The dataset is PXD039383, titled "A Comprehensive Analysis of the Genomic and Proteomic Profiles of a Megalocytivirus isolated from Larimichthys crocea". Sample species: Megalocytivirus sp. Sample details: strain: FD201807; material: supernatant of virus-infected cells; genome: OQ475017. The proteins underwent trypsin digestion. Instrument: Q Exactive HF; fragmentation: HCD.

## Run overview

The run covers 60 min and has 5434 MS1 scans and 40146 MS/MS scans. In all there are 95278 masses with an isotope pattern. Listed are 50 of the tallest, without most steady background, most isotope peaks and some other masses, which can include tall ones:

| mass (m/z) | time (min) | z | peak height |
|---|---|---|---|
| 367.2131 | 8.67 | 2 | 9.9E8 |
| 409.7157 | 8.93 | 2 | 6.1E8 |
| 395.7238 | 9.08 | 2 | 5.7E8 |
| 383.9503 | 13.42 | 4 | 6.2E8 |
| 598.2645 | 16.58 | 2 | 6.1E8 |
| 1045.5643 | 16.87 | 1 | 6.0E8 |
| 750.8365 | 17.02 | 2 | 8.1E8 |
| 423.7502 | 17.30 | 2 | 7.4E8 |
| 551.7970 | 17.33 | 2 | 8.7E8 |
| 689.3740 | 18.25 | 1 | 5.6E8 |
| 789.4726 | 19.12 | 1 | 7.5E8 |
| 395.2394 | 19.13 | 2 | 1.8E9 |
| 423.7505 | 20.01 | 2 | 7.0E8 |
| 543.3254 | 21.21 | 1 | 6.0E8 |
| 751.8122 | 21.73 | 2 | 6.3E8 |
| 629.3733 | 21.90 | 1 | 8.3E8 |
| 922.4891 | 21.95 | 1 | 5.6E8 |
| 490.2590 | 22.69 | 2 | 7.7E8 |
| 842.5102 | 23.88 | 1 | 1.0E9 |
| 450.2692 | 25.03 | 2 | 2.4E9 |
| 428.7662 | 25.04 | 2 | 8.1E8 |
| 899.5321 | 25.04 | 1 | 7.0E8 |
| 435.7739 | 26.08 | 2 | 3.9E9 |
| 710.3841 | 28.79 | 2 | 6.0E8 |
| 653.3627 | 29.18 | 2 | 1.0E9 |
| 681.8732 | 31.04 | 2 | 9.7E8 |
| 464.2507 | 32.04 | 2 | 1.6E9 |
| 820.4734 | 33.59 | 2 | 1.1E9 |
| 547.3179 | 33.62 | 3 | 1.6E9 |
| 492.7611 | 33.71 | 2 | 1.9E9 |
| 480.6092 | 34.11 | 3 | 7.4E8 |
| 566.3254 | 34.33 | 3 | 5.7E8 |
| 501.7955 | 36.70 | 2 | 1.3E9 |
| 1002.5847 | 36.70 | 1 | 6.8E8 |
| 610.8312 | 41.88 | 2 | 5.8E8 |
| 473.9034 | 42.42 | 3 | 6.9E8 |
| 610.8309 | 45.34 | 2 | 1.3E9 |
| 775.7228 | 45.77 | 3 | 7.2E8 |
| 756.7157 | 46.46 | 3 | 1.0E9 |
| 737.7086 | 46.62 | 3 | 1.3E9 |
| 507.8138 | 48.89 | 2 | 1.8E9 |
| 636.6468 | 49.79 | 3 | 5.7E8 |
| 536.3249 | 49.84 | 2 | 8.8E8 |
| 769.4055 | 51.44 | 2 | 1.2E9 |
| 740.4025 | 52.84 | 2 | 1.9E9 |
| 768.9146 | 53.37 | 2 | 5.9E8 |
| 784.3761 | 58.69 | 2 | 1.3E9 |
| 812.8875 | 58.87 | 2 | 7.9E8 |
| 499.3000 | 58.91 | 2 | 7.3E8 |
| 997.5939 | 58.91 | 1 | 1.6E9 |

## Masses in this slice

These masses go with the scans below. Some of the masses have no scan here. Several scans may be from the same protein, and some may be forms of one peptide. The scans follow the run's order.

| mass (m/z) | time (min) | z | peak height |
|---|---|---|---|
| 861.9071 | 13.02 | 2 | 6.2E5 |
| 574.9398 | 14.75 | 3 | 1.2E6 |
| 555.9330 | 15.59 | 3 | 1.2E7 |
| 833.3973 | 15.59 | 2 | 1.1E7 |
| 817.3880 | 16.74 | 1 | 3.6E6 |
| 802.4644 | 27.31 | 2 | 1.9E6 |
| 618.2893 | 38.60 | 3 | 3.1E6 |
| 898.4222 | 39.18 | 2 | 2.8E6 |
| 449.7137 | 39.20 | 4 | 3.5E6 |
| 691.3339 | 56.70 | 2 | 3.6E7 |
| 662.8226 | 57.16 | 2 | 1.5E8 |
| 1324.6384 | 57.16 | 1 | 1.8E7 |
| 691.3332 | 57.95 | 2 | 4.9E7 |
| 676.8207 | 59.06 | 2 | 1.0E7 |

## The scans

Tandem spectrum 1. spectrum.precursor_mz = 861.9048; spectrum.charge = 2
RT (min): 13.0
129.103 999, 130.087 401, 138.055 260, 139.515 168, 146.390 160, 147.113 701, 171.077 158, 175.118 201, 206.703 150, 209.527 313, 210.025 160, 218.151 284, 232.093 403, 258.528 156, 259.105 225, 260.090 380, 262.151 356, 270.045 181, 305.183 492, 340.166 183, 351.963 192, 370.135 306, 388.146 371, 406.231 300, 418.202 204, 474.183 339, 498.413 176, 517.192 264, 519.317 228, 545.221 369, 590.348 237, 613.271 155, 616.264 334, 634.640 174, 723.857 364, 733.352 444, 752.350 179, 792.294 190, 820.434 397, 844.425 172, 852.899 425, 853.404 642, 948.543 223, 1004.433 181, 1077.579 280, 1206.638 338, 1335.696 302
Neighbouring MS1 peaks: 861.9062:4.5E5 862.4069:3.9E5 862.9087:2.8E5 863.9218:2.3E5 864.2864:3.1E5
Annotated peaks:
y1	147.113
y2	218.151
y3	305.183
y4	406.231
y5	519.317
y6	590.348
y8	820.434
y9	948.543
y10	1077.579
y11	1206.638
b2	260.090
b3	388.146
b4	517.192
b8	1004.433
y1-H2O	129.103
y1-NH3	130.087
y13-NH3^2	723.857
b3-H2O	370.135
a2	232.093
precursor-H2O^2	852.899
precursor-NH3^2	853.404
int SQEE	474.183
Candidate sequences:
  (cam)-DSQEEEKTEALTSAK (possible, 40%)
  D(cam)SQEEEKTEALTSAK (unlikely, 30%)
Too few site-determining ions to place the modification firmly.

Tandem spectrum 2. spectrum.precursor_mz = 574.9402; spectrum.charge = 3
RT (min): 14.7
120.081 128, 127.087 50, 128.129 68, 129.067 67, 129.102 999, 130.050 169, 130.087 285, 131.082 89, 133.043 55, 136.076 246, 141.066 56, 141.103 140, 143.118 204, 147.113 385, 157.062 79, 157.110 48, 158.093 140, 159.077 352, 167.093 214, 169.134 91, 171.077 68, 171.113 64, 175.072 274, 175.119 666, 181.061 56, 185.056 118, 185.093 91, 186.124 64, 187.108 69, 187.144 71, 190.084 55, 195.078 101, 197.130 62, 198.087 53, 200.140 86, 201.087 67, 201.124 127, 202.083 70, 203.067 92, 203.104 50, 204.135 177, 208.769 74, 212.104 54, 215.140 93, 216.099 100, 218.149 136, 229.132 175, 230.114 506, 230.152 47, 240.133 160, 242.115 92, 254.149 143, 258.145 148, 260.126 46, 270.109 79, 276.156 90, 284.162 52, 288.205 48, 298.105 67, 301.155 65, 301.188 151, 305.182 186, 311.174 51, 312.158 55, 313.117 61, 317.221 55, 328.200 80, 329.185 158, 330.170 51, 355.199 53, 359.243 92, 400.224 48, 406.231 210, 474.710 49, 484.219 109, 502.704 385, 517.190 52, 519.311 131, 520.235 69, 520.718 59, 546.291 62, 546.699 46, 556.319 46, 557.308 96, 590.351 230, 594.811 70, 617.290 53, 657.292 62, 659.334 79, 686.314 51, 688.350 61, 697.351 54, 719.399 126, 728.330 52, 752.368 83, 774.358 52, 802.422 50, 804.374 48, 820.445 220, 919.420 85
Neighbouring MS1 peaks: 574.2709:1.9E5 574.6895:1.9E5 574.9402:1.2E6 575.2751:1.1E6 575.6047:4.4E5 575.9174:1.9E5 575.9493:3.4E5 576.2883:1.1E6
Annotated peaks:
y1	147.113
y2	218.149
y3	305.182
y4	406.231
y5	519.311
y6	590.351
y7	719.399
y8	820.445
b2	203.067
b4	517.190
b8^2	502.704
y1-H2O	129.102
y1-NH3	130.087
y2-H2O	200.140
y2-NH3	201.124
y8-H2O	802.422
y11-H2O^2	594.811
y13-NH3^2	752.368
b2-H2O	185.056
b3-H2O	313.117
a2	175.072
int TSA-H2O	242.115
int TSA	260.126
Candidate sequences:
  DSQE(cam)EEKTEALTSAK (possible, 50%)
  DSQEEE(cam)KTEALTSAK (unlikely, 10%)
  DSQEE(cam)EKTEALTSAK (unlikely, 10%)
Too few site-determining ions to place the modification firmly.

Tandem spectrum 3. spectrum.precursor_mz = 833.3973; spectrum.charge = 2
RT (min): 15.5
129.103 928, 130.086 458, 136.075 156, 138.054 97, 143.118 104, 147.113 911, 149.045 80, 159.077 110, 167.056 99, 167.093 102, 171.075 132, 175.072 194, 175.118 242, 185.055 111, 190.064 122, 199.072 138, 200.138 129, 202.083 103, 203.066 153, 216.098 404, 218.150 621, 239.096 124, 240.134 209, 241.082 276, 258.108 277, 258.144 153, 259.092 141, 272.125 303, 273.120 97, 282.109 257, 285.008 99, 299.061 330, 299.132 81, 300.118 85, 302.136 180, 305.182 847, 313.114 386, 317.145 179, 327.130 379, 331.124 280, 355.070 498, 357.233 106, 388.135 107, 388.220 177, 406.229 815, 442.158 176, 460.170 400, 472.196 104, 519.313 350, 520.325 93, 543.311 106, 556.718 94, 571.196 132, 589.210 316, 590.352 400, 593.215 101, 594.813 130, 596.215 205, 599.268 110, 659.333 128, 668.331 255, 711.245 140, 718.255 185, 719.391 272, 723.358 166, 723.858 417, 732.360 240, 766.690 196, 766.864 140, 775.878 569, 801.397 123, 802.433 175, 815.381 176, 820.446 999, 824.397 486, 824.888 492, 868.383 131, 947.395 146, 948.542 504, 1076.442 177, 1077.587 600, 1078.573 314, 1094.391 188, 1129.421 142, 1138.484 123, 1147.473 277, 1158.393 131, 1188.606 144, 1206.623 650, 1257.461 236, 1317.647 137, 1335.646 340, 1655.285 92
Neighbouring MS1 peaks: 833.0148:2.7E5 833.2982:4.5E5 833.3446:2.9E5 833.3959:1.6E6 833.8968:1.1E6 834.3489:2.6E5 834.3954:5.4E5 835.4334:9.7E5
Annotated peaks:
y1	147.113
y2	218.150
y3	305.182
y4	406.229
y5	519.313
y6	590.352
y7	719.391
y8	820.446
y9	948.542
y10	1077.587
y11	1206.623
y12	1335.646
y12^2	668.331
y13^2	732.360
y14^2	775.878
b2	203.066
b3	331.124
b4	460.170
b5	589.210
b6	718.255
b8	947.395
b9	1076.442
b10	1147.473
y1-H2O	129.103
y1-NH3	130.086
y2-H2O	200.138
y4-H2O	388.220
y8-H2O	802.433
y11-H2O	1188.606
y11-H2O^2	594.813
y12-H2O	1317.647
y12-H2O^2	659.333
y13-H2O^2	723.358
y13-NH3^2	723.858
y14-H2O^2	766.864
b2-H2O	185.055
b3-H2O	313.114
b4-H2O	442.158
b5-H2O	571.196
a2	175.072
precursor-H2O^2	824.397
precursor-NH3^2	824.888
int SA	159.077
int SQ	216.098
int EK-H2O	240.134
int EE-H2O	241.082
int QE	258.108
int EK	258.144
int EE	259.092
int TEA	302.136
int EEE	388.135
Candidate sequences:
  DSQEEEKTEALTSAK (confident, 99%)

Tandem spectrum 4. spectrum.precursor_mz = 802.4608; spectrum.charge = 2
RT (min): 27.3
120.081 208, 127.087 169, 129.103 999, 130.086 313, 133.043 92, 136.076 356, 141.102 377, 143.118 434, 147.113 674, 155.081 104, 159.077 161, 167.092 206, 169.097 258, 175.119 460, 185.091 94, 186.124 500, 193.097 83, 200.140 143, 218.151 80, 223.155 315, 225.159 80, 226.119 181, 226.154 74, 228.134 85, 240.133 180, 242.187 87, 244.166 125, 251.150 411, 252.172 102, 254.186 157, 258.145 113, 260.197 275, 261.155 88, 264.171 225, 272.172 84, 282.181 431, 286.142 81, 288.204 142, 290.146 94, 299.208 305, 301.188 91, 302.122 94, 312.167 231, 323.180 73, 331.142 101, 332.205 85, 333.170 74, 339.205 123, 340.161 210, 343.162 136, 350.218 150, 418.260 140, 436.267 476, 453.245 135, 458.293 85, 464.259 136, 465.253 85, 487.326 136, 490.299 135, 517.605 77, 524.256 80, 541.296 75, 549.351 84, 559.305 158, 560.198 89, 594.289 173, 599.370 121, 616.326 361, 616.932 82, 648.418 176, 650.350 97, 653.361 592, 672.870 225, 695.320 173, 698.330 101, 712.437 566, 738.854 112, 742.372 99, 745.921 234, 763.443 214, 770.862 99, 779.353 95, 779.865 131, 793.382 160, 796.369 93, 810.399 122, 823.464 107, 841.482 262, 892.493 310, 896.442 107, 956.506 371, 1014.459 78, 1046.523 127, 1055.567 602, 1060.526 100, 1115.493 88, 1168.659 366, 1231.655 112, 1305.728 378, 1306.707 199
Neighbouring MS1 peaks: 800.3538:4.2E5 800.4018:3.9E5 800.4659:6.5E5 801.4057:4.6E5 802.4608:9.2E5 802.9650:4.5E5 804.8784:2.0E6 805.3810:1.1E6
Annotated peaks:
y1	147.113
y2	260.197
y4	487.326
y6	712.437
y7	841.482
y8	956.506
y9	1055.567
y10	1168.659
y11	1305.728
y11^2	653.361
y12^2	745.921
b2	299.208
b3	436.267
b4	549.351
b5	648.418
b6	763.443
b7	892.493
b9^2	559.305
b10	1231.655
b10^2	616.326
b11^2	672.870
y1-H2O	129.103
y1-NH3	130.086
y2-H2O	242.187
y7-H2O	823.464
b2-NH3	282.181
b3-H2O	418.260
int PQN	340.161
int HLV	350.218
int PQNL	453.245
Candidate sequences:
  LK(cam)HLVDEPQNLIK (possible, 60%)
  (cam)-LKHLVDEPQNLIK (unlikely, 15%)
Too few site-determining ions to place the modification firmly.

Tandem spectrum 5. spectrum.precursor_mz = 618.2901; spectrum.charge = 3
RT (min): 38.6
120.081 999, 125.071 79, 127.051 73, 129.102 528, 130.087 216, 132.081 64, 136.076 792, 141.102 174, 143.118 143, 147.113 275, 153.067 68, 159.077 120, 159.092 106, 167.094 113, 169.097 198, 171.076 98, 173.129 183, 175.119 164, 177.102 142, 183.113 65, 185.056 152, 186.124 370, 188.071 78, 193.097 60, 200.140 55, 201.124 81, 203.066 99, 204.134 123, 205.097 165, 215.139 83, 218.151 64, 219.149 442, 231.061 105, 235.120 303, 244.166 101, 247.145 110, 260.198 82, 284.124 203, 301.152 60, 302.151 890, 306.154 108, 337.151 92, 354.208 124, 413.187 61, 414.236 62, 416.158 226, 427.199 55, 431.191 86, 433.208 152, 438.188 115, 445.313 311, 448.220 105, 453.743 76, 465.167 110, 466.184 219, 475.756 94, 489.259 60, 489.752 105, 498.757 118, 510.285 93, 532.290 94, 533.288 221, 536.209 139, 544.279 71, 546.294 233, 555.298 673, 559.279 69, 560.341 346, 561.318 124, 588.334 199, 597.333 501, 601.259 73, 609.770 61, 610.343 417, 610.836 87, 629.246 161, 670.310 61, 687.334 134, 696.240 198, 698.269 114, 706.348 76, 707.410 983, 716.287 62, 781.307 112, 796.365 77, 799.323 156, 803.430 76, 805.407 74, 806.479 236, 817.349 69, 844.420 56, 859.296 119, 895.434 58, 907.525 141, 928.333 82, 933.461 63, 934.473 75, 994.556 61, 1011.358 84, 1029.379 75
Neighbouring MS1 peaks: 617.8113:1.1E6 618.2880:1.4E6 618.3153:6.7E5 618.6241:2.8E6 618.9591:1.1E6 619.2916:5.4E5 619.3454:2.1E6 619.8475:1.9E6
Annotated peaks:
y1	147.113
y2	260.198
y3	445.313
y4	560.341
y5	707.410
y5^2	354.208
y6	806.479
y7	907.525
y8	994.556
b2	231.061
b5	536.209
b6	696.240
b7	859.296
y1-H2O	129.102
y1-NH3	130.087
b8-H2O	928.333
b9-H2O	1029.379
a2	203.066
int PHA	306.154
int DK(cam)L	414.236
int FDK(cam)	448.220
int PHAC(cam)	466.184
int PHAC(cam)Y	629.246
int PHAC(cam)YS	716.287
imm F	120.081
imm Y	136.076
Candidate sequences:
  DDPHAC(cam)YSTVFDK(cam)LK (likely, 65%)
  DDPHAC(cam)YSTVFD(cam)KLK (unlikely, 10%)
Too few site-determining ions to place the modification firmly.

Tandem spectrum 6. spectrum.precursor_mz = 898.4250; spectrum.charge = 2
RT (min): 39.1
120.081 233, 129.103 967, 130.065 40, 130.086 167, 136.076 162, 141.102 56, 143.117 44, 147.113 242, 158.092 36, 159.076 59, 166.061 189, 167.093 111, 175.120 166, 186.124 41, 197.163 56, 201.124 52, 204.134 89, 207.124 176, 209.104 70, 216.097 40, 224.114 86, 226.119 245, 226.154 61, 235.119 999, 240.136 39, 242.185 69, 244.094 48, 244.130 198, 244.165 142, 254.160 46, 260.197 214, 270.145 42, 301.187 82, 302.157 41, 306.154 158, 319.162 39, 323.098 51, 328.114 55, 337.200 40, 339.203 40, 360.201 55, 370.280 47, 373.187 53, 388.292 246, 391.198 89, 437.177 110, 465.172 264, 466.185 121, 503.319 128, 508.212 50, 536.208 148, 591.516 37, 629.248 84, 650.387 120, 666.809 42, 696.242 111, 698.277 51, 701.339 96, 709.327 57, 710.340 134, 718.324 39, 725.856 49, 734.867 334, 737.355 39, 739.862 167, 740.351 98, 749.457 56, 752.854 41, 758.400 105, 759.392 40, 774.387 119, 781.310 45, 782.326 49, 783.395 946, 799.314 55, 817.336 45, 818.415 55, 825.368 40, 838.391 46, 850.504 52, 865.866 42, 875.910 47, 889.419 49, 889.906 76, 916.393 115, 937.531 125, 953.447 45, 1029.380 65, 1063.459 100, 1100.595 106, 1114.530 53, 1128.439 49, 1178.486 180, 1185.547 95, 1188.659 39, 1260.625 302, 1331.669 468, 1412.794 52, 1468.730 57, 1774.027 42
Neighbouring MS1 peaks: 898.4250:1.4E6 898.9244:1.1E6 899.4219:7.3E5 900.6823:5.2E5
Annotated peaks:
y1	147.113
y2	260.197
y3	388.292
y4	503.319
y5	650.387
y6	749.457
y7	850.504
y8	937.531
y9	1100.595
y10	1260.625
y11	1331.669
y12	1468.730
y12^2	734.867
y13^2	783.395
b3	328.114
b4	465.172
b5	536.208
b6	696.242
b14^2	825.368
y1-H2O	129.103
y1-NH3	130.086
y2-H2O	242.185
y3-H2O	370.280
y12-H2O^2	725.856
y13-H2O^2	774.387
b9-H2O	1029.380
b10-H2O	1128.439
a4	437.177
a5	508.212
precursor-H2O^2	889.419
precursor-NH3^2	889.906
int TV	201.124
int PH-CO	207.124
int HA	209.104
int PH	235.119
int DK	244.130
int PHA	306.154
int FDK	391.198
int PHAC(cam)	466.185
int PHAC(cam)Y	629.248
imm F	120.081
imm Y	136.076
Candidate sequences:
  DDPHAC(cam)YSTVFDKLK (confident, 99%)

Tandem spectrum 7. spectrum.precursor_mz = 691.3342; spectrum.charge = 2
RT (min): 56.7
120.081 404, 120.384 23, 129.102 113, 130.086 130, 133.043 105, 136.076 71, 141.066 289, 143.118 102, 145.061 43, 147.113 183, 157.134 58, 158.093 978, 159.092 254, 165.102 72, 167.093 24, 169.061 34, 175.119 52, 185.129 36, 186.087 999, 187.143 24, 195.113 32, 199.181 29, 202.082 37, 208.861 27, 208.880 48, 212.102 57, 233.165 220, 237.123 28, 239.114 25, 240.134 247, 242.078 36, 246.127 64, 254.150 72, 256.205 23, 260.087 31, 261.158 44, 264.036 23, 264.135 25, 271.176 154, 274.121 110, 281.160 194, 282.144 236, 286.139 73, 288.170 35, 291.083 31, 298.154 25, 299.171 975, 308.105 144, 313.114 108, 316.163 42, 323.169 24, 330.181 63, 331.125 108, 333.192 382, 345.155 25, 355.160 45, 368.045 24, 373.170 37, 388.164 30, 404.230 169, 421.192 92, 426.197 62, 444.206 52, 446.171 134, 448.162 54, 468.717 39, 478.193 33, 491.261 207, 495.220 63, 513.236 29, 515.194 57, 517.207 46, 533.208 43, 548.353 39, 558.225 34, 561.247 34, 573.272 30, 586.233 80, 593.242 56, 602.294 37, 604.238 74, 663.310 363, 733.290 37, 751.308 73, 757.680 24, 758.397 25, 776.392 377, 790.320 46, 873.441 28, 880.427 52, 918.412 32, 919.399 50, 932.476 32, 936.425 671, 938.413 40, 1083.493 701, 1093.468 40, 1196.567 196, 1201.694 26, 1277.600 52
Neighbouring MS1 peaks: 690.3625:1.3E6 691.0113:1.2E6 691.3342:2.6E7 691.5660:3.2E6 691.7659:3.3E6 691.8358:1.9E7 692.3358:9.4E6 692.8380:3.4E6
Annotated peaks:
y1	147.113
y2	333.192
y3	404.230
y4	491.261
y5	663.310
y6	776.392
y7	936.425
y7^2	468.717
y8	1083.493
y9	1196.567
b2	186.087
b3	299.171
y1-H2O	129.102
y1-NH3	130.086
y2-NH3	316.163
y7-H2O	918.412
y7-NH3	919.399
b2-NH3	169.061
b3-H2O	281.160
b3-NH3	282.144
a2	158.093
a3	271.176
int AL-CO	157.134
int AL	185.129
int LF-CO	233.165
int D(cam)S-H2O	242.078
int C(cam)L-CO	246.127
int D(cam)S	260.087
int LF	261.158
int C(cam)L	274.121
int LD(cam)	286.139
int FC(cam)	308.105
int D(cam)SA-H2O	313.114
int D(cam)SA	331.125
int SAW	345.155
int LD(cam)S-H2O	355.160
int LD(cam)S	373.170
int LFC(cam)	421.192
int LD(cam)SA	444.206
int C(cam)LD(cam)	446.171
int D(cam)SAW	517.207
int FC(cam)LD(cam)	593.242
imm F	120.081
imm C(cam)	133.043
imm W	159.092
Candidate sequences:
  NALFC(cam)LD(cam)SAWK (probable, 90%)

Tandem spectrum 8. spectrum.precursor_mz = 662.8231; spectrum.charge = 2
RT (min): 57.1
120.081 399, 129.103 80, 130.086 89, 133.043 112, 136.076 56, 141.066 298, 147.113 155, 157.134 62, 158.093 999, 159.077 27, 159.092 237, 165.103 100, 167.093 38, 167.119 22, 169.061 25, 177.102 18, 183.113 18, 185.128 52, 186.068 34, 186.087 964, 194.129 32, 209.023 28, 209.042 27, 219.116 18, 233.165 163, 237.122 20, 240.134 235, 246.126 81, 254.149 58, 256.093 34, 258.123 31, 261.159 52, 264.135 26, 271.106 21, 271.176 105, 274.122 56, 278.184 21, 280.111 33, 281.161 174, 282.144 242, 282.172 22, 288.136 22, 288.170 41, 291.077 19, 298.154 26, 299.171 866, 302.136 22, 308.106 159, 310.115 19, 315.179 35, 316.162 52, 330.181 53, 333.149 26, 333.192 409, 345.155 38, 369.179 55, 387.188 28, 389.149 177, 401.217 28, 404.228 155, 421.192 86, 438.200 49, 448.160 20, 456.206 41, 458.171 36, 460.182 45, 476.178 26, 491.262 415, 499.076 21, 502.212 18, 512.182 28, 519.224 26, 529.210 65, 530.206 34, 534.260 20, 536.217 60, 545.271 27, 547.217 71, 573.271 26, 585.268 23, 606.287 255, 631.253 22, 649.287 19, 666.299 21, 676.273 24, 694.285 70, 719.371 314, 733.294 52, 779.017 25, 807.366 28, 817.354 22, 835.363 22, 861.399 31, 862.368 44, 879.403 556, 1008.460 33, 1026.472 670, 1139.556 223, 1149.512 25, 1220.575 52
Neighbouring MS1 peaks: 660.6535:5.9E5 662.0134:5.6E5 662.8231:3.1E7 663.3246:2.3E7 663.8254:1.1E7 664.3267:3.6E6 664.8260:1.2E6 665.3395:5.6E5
Against scan 7, this peptide measures about 57.02 Da lighter. Shared peaks include scan 7's b2, b3, y1, y2, y3 and y4. Moved by the same mass: that scan's y5 to 606.287, y6 to 719.371, y7 to 879.403, y8 to 1026.472, y9 to 1139.556.
Annotated peaks:
y1	147.113
y2	333.192
y3	404.228
y4	491.262
y5	606.287
y6	719.371
y7	879.403
y8	1026.472
y9	1139.556
b2	186.087
b3	299.171
y1-H2O	129.103
y1-NH3	130.086
y2-H2O	315.179
y2-NH3	316.162
y7-H2O	861.399
y8-H2O	1008.460
b2-NH3	169.061
b3-H2O	281.161
b3-NH3	282.144
b7-NH3	817.354
a2	158.093
a3	271.176
int SA-H2O	141.066
int AL-CO	157.134
int SA	159.077
int AL	185.128
int LF-CO	233.165
int C(cam)L-CO	246.126
int AW	258.123
int LF	261.159
int C(cam)L	274.122
int FC(cam)-CO	280.111
int FC(cam)	308.106
int SAW	345.155
int LDSA	387.188
int C(cam)LD	389.149
int LFC(cam)	421.192
int DSAW	460.182
int C(cam)LDS	476.178
int FC(cam)LD	536.217
imm F	120.081
imm C(cam)	133.043
imm W	159.092
Candidate sequences:
  NALFC(cam)LDSAWK (confident, 99%)

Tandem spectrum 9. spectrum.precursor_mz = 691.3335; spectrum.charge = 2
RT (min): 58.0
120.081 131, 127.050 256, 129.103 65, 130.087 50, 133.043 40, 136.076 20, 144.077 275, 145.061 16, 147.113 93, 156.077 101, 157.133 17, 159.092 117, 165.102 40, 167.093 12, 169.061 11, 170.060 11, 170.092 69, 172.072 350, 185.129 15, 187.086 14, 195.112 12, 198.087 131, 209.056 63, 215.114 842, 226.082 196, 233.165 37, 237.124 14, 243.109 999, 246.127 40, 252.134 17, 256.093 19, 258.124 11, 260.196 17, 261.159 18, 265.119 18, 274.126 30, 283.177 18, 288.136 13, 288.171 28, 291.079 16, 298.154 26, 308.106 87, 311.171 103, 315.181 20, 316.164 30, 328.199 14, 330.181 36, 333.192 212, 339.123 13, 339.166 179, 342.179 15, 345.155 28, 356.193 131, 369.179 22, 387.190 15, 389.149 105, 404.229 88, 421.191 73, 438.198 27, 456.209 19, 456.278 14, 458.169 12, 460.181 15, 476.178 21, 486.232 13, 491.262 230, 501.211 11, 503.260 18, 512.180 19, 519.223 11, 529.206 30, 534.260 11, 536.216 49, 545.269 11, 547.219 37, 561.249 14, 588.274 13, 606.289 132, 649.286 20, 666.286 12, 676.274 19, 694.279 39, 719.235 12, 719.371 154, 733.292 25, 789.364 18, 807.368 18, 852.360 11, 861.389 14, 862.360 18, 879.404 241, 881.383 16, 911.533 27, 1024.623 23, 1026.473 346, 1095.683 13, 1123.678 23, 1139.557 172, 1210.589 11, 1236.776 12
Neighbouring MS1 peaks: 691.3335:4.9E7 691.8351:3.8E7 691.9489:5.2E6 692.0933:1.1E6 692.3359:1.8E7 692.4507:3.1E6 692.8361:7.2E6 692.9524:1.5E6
The same precursor as scan 7. A modification may sit on another residue here, which would move the fragments between the two sites. The peaks in common include scan 7's y1, y2, y3 and y4.
Annotated peaks:
y1	147.113
y2	333.192
y3	404.229
y4	491.262
y5	606.289
y6	719.371
y7	879.404
y8	1026.473
y9	1139.557
y10	1210.589
b1	172.072
b2	243.109
b3	356.193
b4	503.260
y1-H2O	129.103
y1-NH3	130.087
y2-H2O	315.181
y2-NH3	316.164
y5-H2O	588.274
y7-H2O	861.389
b2-NH3	226.082
b3-NH3	339.166
b4-NH3	486.232
a1	144.077
a2	215.114
a3	328.199
int AL-CO	157.133
int AL	185.129
int LF-CO	233.165
int AW	258.124
int LF	261.159
int FC(cam)	308.106
int SAW	345.155
int LDSA	387.190
int C(cam)LD	389.149
int LFC(cam)	421.191
int DSAW	460.181
int C(cam)LDS	476.178
int FC(cam)LD	536.216
imm F	120.081
imm C(cam)	133.043
imm W	159.092
Candidate sequences:
  (cam)-NALFC(cam)LDSAWK (probable, 85%)

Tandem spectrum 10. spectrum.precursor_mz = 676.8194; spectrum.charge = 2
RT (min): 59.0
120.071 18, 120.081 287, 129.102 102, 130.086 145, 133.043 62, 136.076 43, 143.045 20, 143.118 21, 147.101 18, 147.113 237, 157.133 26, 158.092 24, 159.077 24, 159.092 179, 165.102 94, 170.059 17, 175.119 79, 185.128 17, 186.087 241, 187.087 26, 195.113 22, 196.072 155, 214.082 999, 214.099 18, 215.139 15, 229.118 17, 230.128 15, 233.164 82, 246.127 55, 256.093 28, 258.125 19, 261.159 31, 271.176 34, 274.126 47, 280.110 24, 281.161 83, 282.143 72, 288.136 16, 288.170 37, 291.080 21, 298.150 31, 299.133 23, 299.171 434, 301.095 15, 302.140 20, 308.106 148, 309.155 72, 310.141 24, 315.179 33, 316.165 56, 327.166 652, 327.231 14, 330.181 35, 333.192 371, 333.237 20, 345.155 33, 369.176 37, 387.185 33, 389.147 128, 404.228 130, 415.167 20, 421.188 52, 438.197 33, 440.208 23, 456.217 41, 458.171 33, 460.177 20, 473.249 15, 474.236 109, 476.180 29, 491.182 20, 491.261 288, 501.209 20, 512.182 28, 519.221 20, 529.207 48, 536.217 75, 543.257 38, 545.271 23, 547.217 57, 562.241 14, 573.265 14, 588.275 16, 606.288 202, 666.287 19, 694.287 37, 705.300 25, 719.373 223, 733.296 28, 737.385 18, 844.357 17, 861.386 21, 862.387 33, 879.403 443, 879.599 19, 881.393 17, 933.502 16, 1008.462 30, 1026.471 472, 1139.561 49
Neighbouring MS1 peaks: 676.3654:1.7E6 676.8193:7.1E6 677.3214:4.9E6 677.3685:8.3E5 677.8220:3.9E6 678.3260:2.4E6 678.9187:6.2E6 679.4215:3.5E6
Relative to scan 8, this peptide measures about 27.99 Da heavier. Recurring here: that scan's y2, y3, y4, y5, y6, y7, y8 and y9. Shifted by that mass: scan 8's b2 to 214.082, b3 to 327.166.
Annotated peaks:
y1	147.113
y2	333.192
y3	404.228
y4	491.261
y5	606.288
y6	719.373
y7	879.403
y7^2	440.208
y8	1026.471
y9	1139.561
b1	143.045
b2	214.082
b3	327.166
b4	474.236
y1-H2O	129.102
y1-NH3	130.086
y2-H2O	315.179
y2-NH3	316.165
y4-H2O	473.249
y5-H2O	588.275
y7-H2O	861.386
y8-H2O	1008.462
b2-H2O	196.072
b3-H2O	309.155
b3-NH3	310.141
a2	186.087
a3	299.171
int AL-CO	157.133
int SA	159.077
int AL	185.128
int LD	229.118
int AW-CO	230.128
int LF-CO	233.164
int AW	258.125
int LF	261.159
int FC(cam)-CO	280.110
int FC(cam)	308.106
int SAW	345.155
int LDSA	387.185
int C(cam)LD	389.147
int LFC(cam)	421.188
int C(cam)LDS	476.180
int FC(cam)LD	536.217
imm F	120.081
imm C(cam)	133.043
imm W	159.092
Candidate sequences:
  (fo)-NALFC(cam)LDSAWK (probable, 85%)

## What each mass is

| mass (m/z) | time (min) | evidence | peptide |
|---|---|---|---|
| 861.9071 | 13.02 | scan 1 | (cam)-DSQEEEKTEALTSAK (only a guess) |
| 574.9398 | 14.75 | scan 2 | DSQE(cam)EEKTEALTSAK (only a guess) |
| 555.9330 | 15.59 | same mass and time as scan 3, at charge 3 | DSQEEEKTEALTSAK |
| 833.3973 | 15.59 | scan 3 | DSQEEEKTEALTSAK |
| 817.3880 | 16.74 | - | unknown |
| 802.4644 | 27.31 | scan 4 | LK(cam)HLVDEPQNLIK (uncertain) |
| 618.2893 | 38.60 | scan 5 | DDPHAC(cam)YSTVFDK(cam)LK (uncertain) |
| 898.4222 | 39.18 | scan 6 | DDPHAC(cam)YSTVFDKLK |
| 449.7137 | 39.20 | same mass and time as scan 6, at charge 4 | DDPHAC(cam)YSTVFDKLK |
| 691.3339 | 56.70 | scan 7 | NALFC(cam)LD(cam)SAWK |
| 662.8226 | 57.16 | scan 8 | NALFC(cam)LDSAWK |
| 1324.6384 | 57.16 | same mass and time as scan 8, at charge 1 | NALFC(cam)LDSAWK |
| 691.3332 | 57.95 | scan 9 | (cam)-NALFC(cam)LDSAWK |
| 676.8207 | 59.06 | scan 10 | (fo)-NALFC(cam)LDSAWK |